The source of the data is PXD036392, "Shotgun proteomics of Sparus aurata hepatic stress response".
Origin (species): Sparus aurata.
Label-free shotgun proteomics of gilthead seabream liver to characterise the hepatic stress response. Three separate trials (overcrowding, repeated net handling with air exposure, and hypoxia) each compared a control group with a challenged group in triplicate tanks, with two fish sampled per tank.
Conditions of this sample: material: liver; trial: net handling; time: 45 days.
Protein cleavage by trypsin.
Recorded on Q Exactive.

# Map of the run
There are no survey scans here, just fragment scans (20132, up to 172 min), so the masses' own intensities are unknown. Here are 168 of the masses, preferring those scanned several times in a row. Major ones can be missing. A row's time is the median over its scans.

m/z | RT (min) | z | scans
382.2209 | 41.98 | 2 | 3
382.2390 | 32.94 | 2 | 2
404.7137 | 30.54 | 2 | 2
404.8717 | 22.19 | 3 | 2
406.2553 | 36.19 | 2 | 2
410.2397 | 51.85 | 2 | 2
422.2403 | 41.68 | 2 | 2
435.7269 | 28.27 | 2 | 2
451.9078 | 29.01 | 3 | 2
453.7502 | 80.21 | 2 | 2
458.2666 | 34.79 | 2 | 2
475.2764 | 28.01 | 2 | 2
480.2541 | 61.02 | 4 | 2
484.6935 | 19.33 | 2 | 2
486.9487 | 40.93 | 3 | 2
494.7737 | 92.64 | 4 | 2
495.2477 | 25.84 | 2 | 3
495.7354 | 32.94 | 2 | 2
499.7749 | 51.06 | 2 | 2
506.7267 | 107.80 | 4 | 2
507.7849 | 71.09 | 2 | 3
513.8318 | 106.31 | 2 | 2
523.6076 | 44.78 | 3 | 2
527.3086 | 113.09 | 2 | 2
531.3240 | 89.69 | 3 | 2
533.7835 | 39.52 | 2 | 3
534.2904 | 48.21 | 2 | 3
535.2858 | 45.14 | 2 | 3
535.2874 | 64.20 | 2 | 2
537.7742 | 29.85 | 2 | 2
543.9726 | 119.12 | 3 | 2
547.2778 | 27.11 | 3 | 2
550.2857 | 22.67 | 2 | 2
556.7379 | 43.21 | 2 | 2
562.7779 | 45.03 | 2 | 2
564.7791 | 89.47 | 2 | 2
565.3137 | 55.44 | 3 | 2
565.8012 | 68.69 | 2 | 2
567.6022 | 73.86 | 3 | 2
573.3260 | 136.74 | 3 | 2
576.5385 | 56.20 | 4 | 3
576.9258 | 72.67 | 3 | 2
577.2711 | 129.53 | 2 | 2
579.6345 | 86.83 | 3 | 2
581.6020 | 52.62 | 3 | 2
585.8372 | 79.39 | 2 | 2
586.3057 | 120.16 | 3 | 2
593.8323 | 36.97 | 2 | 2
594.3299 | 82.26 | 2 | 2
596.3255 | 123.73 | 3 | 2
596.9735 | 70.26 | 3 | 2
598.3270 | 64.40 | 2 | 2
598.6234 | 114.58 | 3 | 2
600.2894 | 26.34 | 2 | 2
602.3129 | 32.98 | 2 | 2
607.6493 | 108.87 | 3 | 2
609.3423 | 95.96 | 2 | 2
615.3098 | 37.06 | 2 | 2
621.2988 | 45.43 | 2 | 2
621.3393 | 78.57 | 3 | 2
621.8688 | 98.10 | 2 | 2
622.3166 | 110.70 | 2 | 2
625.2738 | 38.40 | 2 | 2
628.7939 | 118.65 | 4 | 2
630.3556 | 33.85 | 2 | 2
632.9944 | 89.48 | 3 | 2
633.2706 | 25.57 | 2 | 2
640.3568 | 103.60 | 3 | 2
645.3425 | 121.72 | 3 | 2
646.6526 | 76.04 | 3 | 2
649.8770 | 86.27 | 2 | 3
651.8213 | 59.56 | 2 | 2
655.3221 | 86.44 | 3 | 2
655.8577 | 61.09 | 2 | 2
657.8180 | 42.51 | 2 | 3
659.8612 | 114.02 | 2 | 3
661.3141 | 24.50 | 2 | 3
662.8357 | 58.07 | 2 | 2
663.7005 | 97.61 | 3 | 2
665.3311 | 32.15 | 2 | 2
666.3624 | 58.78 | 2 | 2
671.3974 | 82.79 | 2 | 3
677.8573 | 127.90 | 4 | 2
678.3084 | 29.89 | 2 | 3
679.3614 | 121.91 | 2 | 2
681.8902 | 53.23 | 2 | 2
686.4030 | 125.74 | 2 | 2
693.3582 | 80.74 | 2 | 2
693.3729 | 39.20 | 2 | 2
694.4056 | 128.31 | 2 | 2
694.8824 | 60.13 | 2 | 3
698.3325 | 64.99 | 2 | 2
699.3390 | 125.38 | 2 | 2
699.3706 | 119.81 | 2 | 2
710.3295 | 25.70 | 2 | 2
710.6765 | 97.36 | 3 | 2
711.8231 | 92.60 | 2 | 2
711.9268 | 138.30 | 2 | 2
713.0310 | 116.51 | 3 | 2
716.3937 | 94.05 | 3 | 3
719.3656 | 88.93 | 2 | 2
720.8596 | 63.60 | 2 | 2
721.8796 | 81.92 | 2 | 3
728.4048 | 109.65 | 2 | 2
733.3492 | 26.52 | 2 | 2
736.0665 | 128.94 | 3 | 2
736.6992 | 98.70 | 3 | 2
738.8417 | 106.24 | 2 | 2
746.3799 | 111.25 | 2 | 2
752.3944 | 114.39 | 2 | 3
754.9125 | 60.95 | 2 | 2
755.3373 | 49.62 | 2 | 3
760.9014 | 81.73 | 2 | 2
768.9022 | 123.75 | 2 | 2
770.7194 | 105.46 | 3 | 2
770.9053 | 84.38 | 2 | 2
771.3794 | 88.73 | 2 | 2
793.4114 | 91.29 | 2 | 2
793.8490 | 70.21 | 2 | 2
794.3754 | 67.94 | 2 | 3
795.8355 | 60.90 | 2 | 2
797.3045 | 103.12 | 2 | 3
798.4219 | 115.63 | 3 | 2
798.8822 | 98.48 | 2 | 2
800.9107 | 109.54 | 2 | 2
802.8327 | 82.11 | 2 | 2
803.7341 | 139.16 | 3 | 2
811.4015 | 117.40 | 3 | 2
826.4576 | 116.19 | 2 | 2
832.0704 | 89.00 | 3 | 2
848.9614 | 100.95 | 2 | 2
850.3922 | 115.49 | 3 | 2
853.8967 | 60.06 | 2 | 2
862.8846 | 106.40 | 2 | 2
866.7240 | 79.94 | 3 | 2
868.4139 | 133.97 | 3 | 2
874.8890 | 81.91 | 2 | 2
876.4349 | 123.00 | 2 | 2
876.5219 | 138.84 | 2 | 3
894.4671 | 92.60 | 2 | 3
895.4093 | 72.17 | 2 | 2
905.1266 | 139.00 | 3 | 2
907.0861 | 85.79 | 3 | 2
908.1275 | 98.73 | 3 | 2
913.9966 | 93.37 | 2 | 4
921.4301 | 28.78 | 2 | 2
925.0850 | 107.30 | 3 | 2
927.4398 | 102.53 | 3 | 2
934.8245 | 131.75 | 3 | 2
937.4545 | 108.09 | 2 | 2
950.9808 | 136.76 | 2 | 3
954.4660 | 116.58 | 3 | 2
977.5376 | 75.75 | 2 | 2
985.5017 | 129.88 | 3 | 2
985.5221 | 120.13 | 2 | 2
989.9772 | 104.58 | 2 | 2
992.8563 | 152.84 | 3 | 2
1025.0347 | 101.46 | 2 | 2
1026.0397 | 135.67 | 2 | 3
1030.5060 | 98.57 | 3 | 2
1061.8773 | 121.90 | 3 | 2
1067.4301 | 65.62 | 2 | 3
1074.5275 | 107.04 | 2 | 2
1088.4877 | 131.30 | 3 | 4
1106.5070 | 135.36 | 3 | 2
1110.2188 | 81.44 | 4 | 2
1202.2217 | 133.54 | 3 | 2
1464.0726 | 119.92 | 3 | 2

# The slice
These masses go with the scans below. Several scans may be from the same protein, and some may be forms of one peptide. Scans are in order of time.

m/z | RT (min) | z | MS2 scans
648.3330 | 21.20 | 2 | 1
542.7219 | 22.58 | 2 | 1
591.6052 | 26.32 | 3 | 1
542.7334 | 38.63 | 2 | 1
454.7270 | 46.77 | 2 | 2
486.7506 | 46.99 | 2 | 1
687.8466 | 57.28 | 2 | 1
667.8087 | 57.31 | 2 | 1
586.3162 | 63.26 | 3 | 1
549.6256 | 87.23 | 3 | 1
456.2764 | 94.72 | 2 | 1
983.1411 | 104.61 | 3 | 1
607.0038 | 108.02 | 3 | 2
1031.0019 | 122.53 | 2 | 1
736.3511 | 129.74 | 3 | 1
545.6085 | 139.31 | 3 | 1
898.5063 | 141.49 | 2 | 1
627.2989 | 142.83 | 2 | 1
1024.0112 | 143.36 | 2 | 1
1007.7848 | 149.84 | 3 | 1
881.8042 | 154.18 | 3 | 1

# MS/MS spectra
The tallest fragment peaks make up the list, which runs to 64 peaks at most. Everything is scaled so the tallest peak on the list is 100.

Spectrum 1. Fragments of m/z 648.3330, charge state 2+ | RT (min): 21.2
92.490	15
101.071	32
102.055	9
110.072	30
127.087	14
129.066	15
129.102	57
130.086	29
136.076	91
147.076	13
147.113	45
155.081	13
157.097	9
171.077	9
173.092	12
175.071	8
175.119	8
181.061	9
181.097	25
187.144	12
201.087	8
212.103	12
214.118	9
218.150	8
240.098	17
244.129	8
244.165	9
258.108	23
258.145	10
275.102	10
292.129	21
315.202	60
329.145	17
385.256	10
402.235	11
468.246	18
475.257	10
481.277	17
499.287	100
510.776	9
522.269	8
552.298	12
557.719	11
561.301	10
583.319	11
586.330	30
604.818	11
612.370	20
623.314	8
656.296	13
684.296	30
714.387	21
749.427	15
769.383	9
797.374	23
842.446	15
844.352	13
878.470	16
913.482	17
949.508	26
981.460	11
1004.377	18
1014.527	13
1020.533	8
Peptide call: SSTAAEHIPSPAK
Certainty: firm, 99%
Runners-up: -
Matched peaks: 102.055 -> Imm-E, 110.072 -> Imm-H, 129.102 -> y1-H2O, 130.086 -> y1-NH3, 147.076 -> a2, 147.113 -> y1, 155.081 -> int TA-H2O, 173.092 -> int TA, 175.071 -> b2, 201.087 -> int AE, 218.150 -> y2, 244.129 -> int TAA, 258.108 -> b3-H2O, 315.202 -> y3, 329.145 -> b4-H2O, 402.235 -> y4, 475.257 -> y9++, 481.277 -> y5-H2O, 499.287 -> y5, 510.776 -> y10++, 552.298 -> y11-H2O++, 561.301 -> y11++, 604.818 -> y12++, 612.370 -> y6, 656.296 -> a7, 684.296 -> b7, 749.427 -> y7, 769.383 -> a8, 797.374 -> b8, 878.470 -> y8, 949.508 -> y9, 981.460 -> b10

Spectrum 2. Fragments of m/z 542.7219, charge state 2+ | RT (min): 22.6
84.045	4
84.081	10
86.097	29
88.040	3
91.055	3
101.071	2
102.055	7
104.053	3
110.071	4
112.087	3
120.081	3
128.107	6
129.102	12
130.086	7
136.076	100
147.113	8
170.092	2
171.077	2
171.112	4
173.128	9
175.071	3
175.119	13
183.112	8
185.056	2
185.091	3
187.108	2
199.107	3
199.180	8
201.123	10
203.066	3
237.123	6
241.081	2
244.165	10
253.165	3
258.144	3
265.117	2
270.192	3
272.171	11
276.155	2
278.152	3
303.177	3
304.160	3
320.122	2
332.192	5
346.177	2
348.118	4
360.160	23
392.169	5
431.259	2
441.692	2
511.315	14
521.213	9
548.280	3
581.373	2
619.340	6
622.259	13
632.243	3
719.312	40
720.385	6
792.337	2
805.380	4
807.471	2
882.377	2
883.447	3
Peptide call: DSYPTEC[Carbamidomethyl]GR
Certainty: firm, 99%
Runners-up: -
Matched peaks: 84.045 -> Imm-E-H2O, 88.040 -> a1, 102.055 -> Imm-E, 112.087 -> Imm-R-NH3, 136.076 -> Imm-Y, 171.112 -> int PT-CO, 175.071 -> a2, 175.119 -> y1, 185.056 -> b2-H2O, 199.107 -> int PT, 203.066 -> b2, 348.118 -> b3-H2O, 360.160 -> y6++, 392.169 -> y3, 441.692 -> y7++, 521.213 -> y4, 622.259 -> y5, 719.312 -> y6, 882.377 -> y7
Another precursor seems to contribute: VTYTSTVGQK/2 at m/z 542.29, with 147.113 -> y1, 201.123 -> b2, 332.192 -> y3, 431.259 -> y4, 619.340 -> y6, 720.385 -> y7, 883.447 -> y8

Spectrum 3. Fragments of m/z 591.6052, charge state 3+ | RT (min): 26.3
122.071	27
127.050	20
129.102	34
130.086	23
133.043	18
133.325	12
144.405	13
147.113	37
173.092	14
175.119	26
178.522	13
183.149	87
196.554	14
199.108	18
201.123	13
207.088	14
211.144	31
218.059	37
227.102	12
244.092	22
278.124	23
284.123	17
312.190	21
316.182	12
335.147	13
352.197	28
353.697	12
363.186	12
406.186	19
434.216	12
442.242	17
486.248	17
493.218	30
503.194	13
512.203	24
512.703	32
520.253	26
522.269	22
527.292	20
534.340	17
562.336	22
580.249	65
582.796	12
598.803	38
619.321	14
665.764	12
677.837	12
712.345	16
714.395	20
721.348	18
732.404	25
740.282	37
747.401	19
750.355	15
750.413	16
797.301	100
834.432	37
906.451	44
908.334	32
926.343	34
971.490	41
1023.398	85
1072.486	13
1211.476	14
Peptide call: PITIHSTPEGC[Carbamidomethyl]SSAC[Carbamidomethyl]R
Certainty: firm, 99%
Runners-up: -
Matched peaks: 133.043 -> Imm-C(cam), 175.119 -> y1, 183.149 -> a2, 199.108 -> int TP, 211.144 -> b2, 218.059 -> int GC[Carbamidomethyl], 227.102 -> int PE, 284.123 -> int PEG, 312.190 -> b3, 316.182 -> b6-H2O++, 335.147 -> y2, 352.197 -> int TIH, 406.186 -> y3, 493.218 -> y4, 503.194 -> y9-H2O++, 512.203 -> y9++, 534.340 -> a5, 562.336 -> b5, 580.249 -> y5, 665.764 -> y12-H2O++, 732.404 -> b7-H2O, 740.282 -> y6, 750.413 -> b7, 797.301 -> y7, 908.334 -> y8-H2O, 926.343 -> y8, 1023.398 -> y9, 1211.476 -> y11

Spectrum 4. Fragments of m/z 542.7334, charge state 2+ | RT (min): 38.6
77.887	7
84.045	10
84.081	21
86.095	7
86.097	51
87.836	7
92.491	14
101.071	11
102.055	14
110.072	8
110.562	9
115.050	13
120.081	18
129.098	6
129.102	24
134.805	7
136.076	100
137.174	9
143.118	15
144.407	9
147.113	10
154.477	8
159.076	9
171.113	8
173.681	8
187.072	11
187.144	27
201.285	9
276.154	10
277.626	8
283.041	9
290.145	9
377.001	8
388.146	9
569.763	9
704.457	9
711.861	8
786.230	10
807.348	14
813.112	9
Peptide call: GGYSEWEEK
Certainty: firm, 98%
Runners-up: -
Matched peaks: 84.045 -> Imm-E-H2O, 84.081 -> Imm-K-NH3, 102.055 -> Imm-E, 115.050 -> b2, 129.102 -> y1-H2O, 136.076 -> Imm-Y, 147.113 -> y1, 276.154 -> y2, 807.348 -> y6

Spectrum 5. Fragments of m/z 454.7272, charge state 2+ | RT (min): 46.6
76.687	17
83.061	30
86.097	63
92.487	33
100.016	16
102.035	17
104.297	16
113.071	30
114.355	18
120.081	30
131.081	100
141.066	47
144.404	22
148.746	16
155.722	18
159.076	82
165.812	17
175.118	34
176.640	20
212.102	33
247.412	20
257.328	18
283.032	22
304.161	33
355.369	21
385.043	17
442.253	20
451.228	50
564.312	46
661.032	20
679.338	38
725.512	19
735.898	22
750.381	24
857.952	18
Peptide call: ASADLFER
Certainty: firm, 99%
Runners-up: -
Matched peaks: 86.097 -> Imm-L/I, 120.081 -> Imm-F, 131.081 -> a2, 141.066 -> b2-H2O, 159.076 -> b2, 175.118 -> y1, 212.102 -> b3-H2O, 304.161 -> y2, 451.228 -> y3, 564.312 -> y4, 679.338 -> y5, 750.381 -> y6

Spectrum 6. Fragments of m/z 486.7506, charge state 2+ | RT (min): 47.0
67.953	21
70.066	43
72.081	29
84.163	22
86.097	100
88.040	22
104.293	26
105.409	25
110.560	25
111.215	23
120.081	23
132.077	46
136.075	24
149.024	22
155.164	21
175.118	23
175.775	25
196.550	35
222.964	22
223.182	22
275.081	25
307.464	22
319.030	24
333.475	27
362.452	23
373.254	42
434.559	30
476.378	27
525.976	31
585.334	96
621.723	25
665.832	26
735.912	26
Peptide call: NC[Carbamidomethyl]LPDVVR
Certainty: good, 95%
Runners-up: -
Matched peaks: 70.066 -> Imm-P, 72.081 -> Imm-V, 86.097 -> Imm-L/I, 88.040 -> Imm-D, 175.118 -> y1, 275.081 -> b2, 373.254 -> y3, 585.334 -> y5

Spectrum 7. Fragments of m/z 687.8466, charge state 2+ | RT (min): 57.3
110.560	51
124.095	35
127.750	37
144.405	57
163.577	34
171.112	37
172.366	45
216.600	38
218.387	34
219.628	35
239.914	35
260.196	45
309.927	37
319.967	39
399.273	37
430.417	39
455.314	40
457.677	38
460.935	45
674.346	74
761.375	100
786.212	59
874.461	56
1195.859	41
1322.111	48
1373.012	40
Peptide call: LGENSLSPSLDSR
Certainty: good, 90%
Runners-up: -
Matched peaks: 171.112 -> b2, 674.346 -> y6, 761.375 -> y7, 874.461 -> y8

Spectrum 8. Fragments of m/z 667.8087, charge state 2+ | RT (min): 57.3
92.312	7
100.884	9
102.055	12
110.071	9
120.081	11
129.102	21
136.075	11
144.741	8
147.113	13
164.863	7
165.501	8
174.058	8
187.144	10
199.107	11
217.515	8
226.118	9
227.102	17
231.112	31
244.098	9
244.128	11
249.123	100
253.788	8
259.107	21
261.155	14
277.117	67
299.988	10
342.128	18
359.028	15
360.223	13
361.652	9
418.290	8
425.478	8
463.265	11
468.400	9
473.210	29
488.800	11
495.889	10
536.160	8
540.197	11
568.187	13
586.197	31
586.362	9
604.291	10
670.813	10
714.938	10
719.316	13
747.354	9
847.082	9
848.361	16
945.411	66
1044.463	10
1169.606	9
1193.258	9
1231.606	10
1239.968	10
Peptide call: EFLPEDEDVNK
Certainty: firm, 99%
Runners-up: -
Matched peaks: 102.055 -> a1, 120.081 -> Imm-F, 129.102 -> y1-H2O, 147.113 -> y1, 199.107 -> int PE-CO, 227.102 -> int PE, 244.128 -> y2-NH3, 249.123 -> a2, 259.107 -> b2-H2O, 261.155 -> y2, 277.117 -> b2, 342.128 -> int PED, 360.223 -> y3, 473.210 -> y8++, 586.197 -> int PEDED, 604.291 -> y5, 719.316 -> y6, 848.361 -> y7, 945.411 -> y8

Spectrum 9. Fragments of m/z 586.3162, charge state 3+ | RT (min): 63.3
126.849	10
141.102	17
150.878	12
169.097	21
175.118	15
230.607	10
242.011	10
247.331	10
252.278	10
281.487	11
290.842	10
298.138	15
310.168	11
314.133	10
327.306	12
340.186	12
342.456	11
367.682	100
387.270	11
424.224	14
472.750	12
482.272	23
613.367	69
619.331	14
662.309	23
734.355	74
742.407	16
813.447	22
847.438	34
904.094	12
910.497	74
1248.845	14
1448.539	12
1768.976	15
Peptide call: RPLDHDLPAEPELVR
Certainty: firm, 99%
Runners-up: -
Matched peaks: 141.102 -> int PA-CO, 169.097 -> int PA, 175.118 -> y1, 298.138 -> int PAE, 310.168 -> b5++, 340.186 -> int PEL, 367.682 -> b6++, 387.270 -> y3, 424.224 -> b7++, 472.750 -> b8++, 482.272 -> b4, 613.367 -> y5, 619.331 -> b5, 734.355 -> b6, 742.407 -> y6, 813.447 -> y7, 847.438 -> b7, 910.497 -> y8

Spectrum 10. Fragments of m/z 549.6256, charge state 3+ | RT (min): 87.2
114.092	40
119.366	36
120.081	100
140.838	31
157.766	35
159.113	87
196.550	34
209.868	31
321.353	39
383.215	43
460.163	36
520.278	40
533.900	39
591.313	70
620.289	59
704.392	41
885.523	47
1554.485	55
Peptide call: LSTDDLNALIAHAHR
Certainty: good, 90%
Runners-up: -
Matched peaks: 383.215 -> y3, 520.278 -> y4, 591.313 -> y5, 704.392 -> y6

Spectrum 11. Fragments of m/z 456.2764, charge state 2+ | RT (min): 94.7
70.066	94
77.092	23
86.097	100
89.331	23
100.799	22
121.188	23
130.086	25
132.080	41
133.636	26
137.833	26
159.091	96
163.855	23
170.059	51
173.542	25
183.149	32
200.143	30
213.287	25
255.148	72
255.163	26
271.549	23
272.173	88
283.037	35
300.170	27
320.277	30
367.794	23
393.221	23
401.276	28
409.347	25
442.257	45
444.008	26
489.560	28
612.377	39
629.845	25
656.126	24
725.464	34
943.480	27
Peptide call: WLIQVPR
Certainty: tentative, 45%
Runners-up: -
Matched peaks: 70.066 -> Imm-P, 86.097 -> Imm-L/I, 159.091 -> Imm-W, 255.148 -> y2-NH3, 272.173 -> y2, 300.170 -> b2, 612.377 -> y5, 725.464 -> y6

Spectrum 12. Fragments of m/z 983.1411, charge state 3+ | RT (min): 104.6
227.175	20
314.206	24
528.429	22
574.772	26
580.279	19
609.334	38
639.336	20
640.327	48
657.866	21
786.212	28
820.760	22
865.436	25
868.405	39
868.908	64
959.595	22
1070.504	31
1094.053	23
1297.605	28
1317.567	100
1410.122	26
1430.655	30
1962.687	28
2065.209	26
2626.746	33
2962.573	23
Peptide call: IIQDSLAQIDDPAHISC[Carbamidomethyl]TSSADYLASR
Certainty: tentative, 60%
Runners-up: -
Matched peaks: 227.175 -> b2, 609.334 -> y5, 868.405 -> y16++, 868.908 -> y16++ isotope, 1070.504 -> y10, 1317.567 -> y12, 1430.655 -> y13

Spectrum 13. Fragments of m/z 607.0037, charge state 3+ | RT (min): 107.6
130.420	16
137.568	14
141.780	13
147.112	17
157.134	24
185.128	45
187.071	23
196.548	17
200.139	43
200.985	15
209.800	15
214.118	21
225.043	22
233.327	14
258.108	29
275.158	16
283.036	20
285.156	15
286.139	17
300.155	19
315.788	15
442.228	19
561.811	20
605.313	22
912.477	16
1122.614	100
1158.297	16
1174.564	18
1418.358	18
Peptide call: IADAVNIPLGHLEESLK
Certainty: good, 90%
Runners-up: -
Matched peaks: 147.112 -> y1, 157.134 -> a2, 185.128 -> b2, 258.108 -> int ADA, 285.156 -> int AVN, 286.139 -> int DAV, 300.155 -> b3, 561.811 -> y10++, 605.313 -> y5, 912.477 -> y8, 1122.614 -> y10

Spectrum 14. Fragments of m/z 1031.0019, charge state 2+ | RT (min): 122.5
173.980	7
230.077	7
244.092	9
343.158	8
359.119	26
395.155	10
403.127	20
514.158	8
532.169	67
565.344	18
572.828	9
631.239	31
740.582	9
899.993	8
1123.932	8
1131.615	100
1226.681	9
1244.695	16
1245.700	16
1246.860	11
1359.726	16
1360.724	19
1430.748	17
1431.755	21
Peptide call: [Acetyl]-MDNEVADLPSGPLDVYRK
Certainty: good, 90%
Runners-up: -
Matched peaks: 230.077 -> int DN, 244.092 -> int NE, 343.158 -> int NEV, 359.119 -> int DNE, 403.127 -> b3, 514.158 -> b4-H2O, 532.169 -> b4, 565.344 -> y4, 631.239 -> b5, 1131.615 -> y10, 1226.681 -> y11-H2O, 1244.695 -> y11, 1245.700 -> y11 isotope, 1359.726 -> y12, 1360.724 -> y12 isotope, 1430.748 -> y13, 1431.755 -> y13 isotope

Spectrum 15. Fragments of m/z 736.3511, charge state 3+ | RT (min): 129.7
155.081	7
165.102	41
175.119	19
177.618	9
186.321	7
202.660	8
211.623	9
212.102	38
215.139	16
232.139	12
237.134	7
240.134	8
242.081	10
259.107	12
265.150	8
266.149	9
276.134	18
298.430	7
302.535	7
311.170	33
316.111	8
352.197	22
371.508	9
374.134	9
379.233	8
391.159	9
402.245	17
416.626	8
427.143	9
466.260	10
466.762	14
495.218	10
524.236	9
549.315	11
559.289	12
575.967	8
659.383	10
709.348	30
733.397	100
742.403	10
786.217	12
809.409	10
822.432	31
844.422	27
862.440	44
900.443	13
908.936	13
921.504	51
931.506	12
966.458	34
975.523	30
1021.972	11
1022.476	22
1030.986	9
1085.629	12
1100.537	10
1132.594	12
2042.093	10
Peptide call: FQDEAEQLEADLLEMNRR
Certainty: good, 90%
Runners-up: -
Matched peaks: 175.119 -> y1, 259.107 -> b2-NH3, 276.134 -> b2, 316.111 -> int DEA, 374.134 -> b3-NH3, 391.159 -> b3, 466.260 -> y7++, 559.289 -> y9++, 844.422 -> y14++, 908.936 -> y15++, 931.506 -> y7, 966.458 -> y16++, 1021.972 -> y17-NH3++, 1022.476 -> y17-NH3++ isotope, 1100.537 -> y9-NH3
Another precursor seems to contribute: TLHVEEIVPNVIEPSFGIGR/3 at m/z 736.07, with 215.139 -> b2, 232.139 -> y2, 352.197 -> b3, 402.245 -> y4, 549.315 -> y5, 709.348 -> b6, 733.397 -> y7, 822.432 -> b7, 862.440 -> y8, 921.504 -> b8, 975.523 -> y9, 1132.594 -> b10

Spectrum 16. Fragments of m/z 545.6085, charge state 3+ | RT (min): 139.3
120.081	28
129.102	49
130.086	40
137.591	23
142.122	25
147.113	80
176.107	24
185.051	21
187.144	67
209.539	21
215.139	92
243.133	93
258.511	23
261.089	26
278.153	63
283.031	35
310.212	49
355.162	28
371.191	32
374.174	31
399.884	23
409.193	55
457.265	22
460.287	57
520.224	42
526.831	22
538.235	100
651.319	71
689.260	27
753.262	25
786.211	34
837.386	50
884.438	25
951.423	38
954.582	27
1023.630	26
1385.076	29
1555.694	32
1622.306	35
Peptide call: LTLEQVNDAIEMMK
Certainty: firm, 99%
Runners-up: -
Matched peaks: 129.102 -> y1-H2O, 130.086 -> y1-NH3, 147.113 -> y1, 187.144 -> a2, 215.139 -> b2, 243.133 -> int LE, 261.089 -> int EM, 278.153 -> y2, 310.212 -> b3-H2O, 371.191 -> int LEQ, 374.174 -> int IEM, 409.193 -> y3, 457.265 -> b4, 520.224 -> y4-H2O, 538.235 -> y4, 651.319 -> y5, 837.386 -> y7, 951.423 -> y8

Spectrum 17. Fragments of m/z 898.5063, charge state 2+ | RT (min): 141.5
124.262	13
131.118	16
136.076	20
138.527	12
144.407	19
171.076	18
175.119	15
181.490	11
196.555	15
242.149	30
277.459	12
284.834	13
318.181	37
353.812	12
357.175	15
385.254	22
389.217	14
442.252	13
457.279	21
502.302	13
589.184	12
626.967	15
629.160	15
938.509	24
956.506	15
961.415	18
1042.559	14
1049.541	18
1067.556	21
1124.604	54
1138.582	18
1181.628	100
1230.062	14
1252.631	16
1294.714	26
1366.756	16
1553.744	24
Peptide call: LFGLALGPASQDAGLPIR
Certainty: good, 90%
Runners-up: -
Matched peaks: 175.119 -> y1, 318.181 -> b3, 385.254 -> y3, 389.217 -> int FGLA, 502.302 -> b5, 938.509 -> y9-H2O, 956.506 -> y9, 1124.604 -> y11, 1181.628 -> y12, 1294.714 -> y13
Another precursor seems to contribute: LQDWNAETGLMTFIR/2 at m/z 897.94, with 242.149 -> b2, 357.175 -> b3, 1067.556 -> y9, 1252.631 -> y11, 1553.744 -> y13

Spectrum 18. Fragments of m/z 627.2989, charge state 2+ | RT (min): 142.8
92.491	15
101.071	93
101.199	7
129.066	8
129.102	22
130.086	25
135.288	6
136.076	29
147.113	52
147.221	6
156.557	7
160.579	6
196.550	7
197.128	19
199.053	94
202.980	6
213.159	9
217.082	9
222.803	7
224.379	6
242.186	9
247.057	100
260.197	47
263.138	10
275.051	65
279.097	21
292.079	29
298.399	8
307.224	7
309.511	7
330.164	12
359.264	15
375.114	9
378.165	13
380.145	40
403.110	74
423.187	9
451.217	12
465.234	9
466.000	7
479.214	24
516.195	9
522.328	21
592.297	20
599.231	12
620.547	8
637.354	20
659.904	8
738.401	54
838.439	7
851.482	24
Peptide call: C[Pyro-carbamidomethyl]MQLTDYVIK
Certainty: fair, 75%
Runners-up: -
Matched peaks: 101.071 -> Imm-Q, 129.102 -> y1-H2O, 130.086 -> y1-NH3, 136.076 -> Imm-Y, 147.113 -> y1, 213.159 -> int VI, 217.082 -> int TD, 242.186 -> y2-H2O, 247.057 -> a2, 260.197 -> y2, 263.138 -> int YV, 275.051 -> b2, 279.097 -> int DY, 330.164 -> int LTD, 359.264 -> y3, 375.114 -> a3, 378.165 -> int DYV, 380.145 -> int TDY, 403.110 -> b3, 479.214 -> int TDYV, 516.195 -> b4, 522.328 -> y4, 599.231 -> b5-H2O, 637.354 -> y5, 738.401 -> y6, 851.482 -> y7

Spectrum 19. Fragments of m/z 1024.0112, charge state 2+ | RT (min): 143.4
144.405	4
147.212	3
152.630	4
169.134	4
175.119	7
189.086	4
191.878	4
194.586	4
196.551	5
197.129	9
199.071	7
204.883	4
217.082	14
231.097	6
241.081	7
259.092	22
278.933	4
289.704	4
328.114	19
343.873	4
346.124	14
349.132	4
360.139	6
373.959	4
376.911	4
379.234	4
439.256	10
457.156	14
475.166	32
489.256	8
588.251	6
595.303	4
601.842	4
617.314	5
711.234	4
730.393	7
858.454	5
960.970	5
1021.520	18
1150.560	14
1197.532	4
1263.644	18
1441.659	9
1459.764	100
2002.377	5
Peptide call: DTEEIPVLEYQLQQWR
Certainty: firm, 99%
Runners-up: -
Matched peaks: 169.134 -> int PV-CO, 175.119 -> y1, 189.086 -> a2, 197.129 -> int PV, 199.071 -> b2-H2O, 217.082 -> b2, 231.097 -> int TE, 241.081 -> int EE-H2O, 259.092 -> int EE, 328.114 -> b3-H2O, 346.124 -> b3, 360.139 -> int TEE, 439.256 -> int EIPV, 457.156 -> b4-H2O, 475.166 -> b4, 489.256 -> y3, 588.251 -> b5, 617.314 -> y4, 730.393 -> y5, 858.454 -> y6, 1021.520 -> y7, 1150.560 -> y8, 1263.644 -> y9, 1459.764 -> y11

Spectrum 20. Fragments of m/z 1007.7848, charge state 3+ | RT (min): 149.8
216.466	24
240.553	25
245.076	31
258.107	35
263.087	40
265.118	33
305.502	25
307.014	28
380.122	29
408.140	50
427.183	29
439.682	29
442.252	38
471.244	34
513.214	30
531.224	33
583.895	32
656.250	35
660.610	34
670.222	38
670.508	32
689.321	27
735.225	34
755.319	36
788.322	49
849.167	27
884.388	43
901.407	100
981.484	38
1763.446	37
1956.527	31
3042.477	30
Peptide call: EQLC[Carbamidomethyl]QEIPVDDNDVLIDEILYEDDE
Certainty: good, 90%
Runners-up: -
Matched peaks: 245.076 -> y2-H2O, 258.107 -> b2, 263.087 -> y2, 408.140 -> int YED, 427.183 -> int PVDD, 471.244 -> int LIDE, 513.214 -> b4-H2O, 531.224 -> b4, 656.250 -> int PVDDND, 670.222 -> y5, 788.322 -> b6, 884.388 -> b7-NH3, 901.407 -> b7

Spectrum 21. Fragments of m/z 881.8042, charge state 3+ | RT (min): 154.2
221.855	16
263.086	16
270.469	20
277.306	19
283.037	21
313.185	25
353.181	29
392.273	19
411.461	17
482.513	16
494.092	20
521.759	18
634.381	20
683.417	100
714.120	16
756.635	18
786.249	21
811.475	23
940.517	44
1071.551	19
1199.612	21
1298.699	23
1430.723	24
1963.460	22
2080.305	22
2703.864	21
Peptide call: ELQALYALQALMVQMEQPANLLR
Certainty: good, 90%
Runners-up: -
Matched peaks: 313.185 -> int LQA, 353.181 -> b3-H2O, 683.417 -> y6, 811.475 -> y7, 940.517 -> y8, 1071.551 -> y9, 1199.612 -> y10

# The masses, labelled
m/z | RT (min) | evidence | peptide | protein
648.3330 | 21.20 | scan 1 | SSTAAEHIPSPAK | HMGCS1
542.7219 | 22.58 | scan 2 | DSYPTEC[Carbamidomethyl]GR | PGM2
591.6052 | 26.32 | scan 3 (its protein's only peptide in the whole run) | PITIHSTPEGC[Carbamidomethyl]SSAC[Carbamidomethyl]R | IGF2BP2 (rests on one peptide)
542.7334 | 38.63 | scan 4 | GGYSEWEEK | si:ch211-161h7.8
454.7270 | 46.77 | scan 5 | ASADLFER | HMGCS1
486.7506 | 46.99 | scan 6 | NC[Carbamidomethyl]LPDVVR | EIF6
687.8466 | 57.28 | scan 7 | LGENSLSPSLDSR | USP9X
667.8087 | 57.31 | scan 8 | EFLPEDEDVNK | EIF4G1
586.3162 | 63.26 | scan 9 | RPLDHDLPAEPELVR | HMGCS1
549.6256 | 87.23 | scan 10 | LSTDDLNALIAHAHR | IMMT
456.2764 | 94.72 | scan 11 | WLIQVPR (only a guess) | AMPD2, if the peptide is right
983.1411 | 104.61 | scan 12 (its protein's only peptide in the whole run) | IIQDSLAQIDDPAHISC[Carbamidomethyl]TSSADYLASR (uncertain) | HIP1, if the peptide is right (rests on one peptide)
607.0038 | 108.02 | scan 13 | IADAVNIPLGHLEESLK | si:ch211-161h7.8
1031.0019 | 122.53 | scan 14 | [Acetyl]-MDNEVADLPSGPLDVYRK | ACOX3
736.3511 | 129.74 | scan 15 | FQDEAEQLEADLLEMNRR | DPP3
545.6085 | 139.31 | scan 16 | LTLEQVNDAIEMMK | Alcohol dehydrogenase 1-like (A0A671WYC0)
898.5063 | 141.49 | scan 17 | LFGLALGPASQDAGLPIR | IMMT
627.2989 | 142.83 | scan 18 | C[Pyro-carbamidomethyl]MQLTDYVIK (uncertain) | RPL14, if the peptide is right
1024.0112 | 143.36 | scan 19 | DTEEIPVLEYQLQQWR | ACOX3
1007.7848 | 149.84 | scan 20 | EQLC[Carbamidomethyl]QEIPVDDNDVLIDEILYEDDE | MTHFS
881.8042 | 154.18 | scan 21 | ELQALYALQALMVQMEQPANLLR | EIF4G1

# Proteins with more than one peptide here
- Scans 1, 5 and 9: 3 peptides of Hydroxymethylglutaryl-CoA synthase (HMGCS1, A0A671Y689). These scans cover residues 323-330 and 470-497 of its 515 residues.
- Scans 4 and 13: 2 peptides of Thiosulfate:glutathione sulfurtransferase-like (si:ch211-161h7.8, A0A671W8U0). These scans cover residues 93-109 and 161-169 of its 172 residues.
- Scans 8 and 21: 2 peptides of Eukaryotic translation initiation factor 4 gamma 1 (EIF4G1, A0A671XZG8). These scans cover residues 1551-1561 and 1667-1689 of its 1745 residues.
- Scans 10 and 17: 2 peptides of MICOS complex subunit MIC60 (IMMT, A0A671VUM2). These scans cover residues 81-98 and 399-413 of its 759 residues.
- Scans 14 and 19: 2 peptides of Acyl-coenzyme A oxidase (ACOX3, A0A671WKM5). These scans cover residues 15-32 and 347-362 of its 707 residues.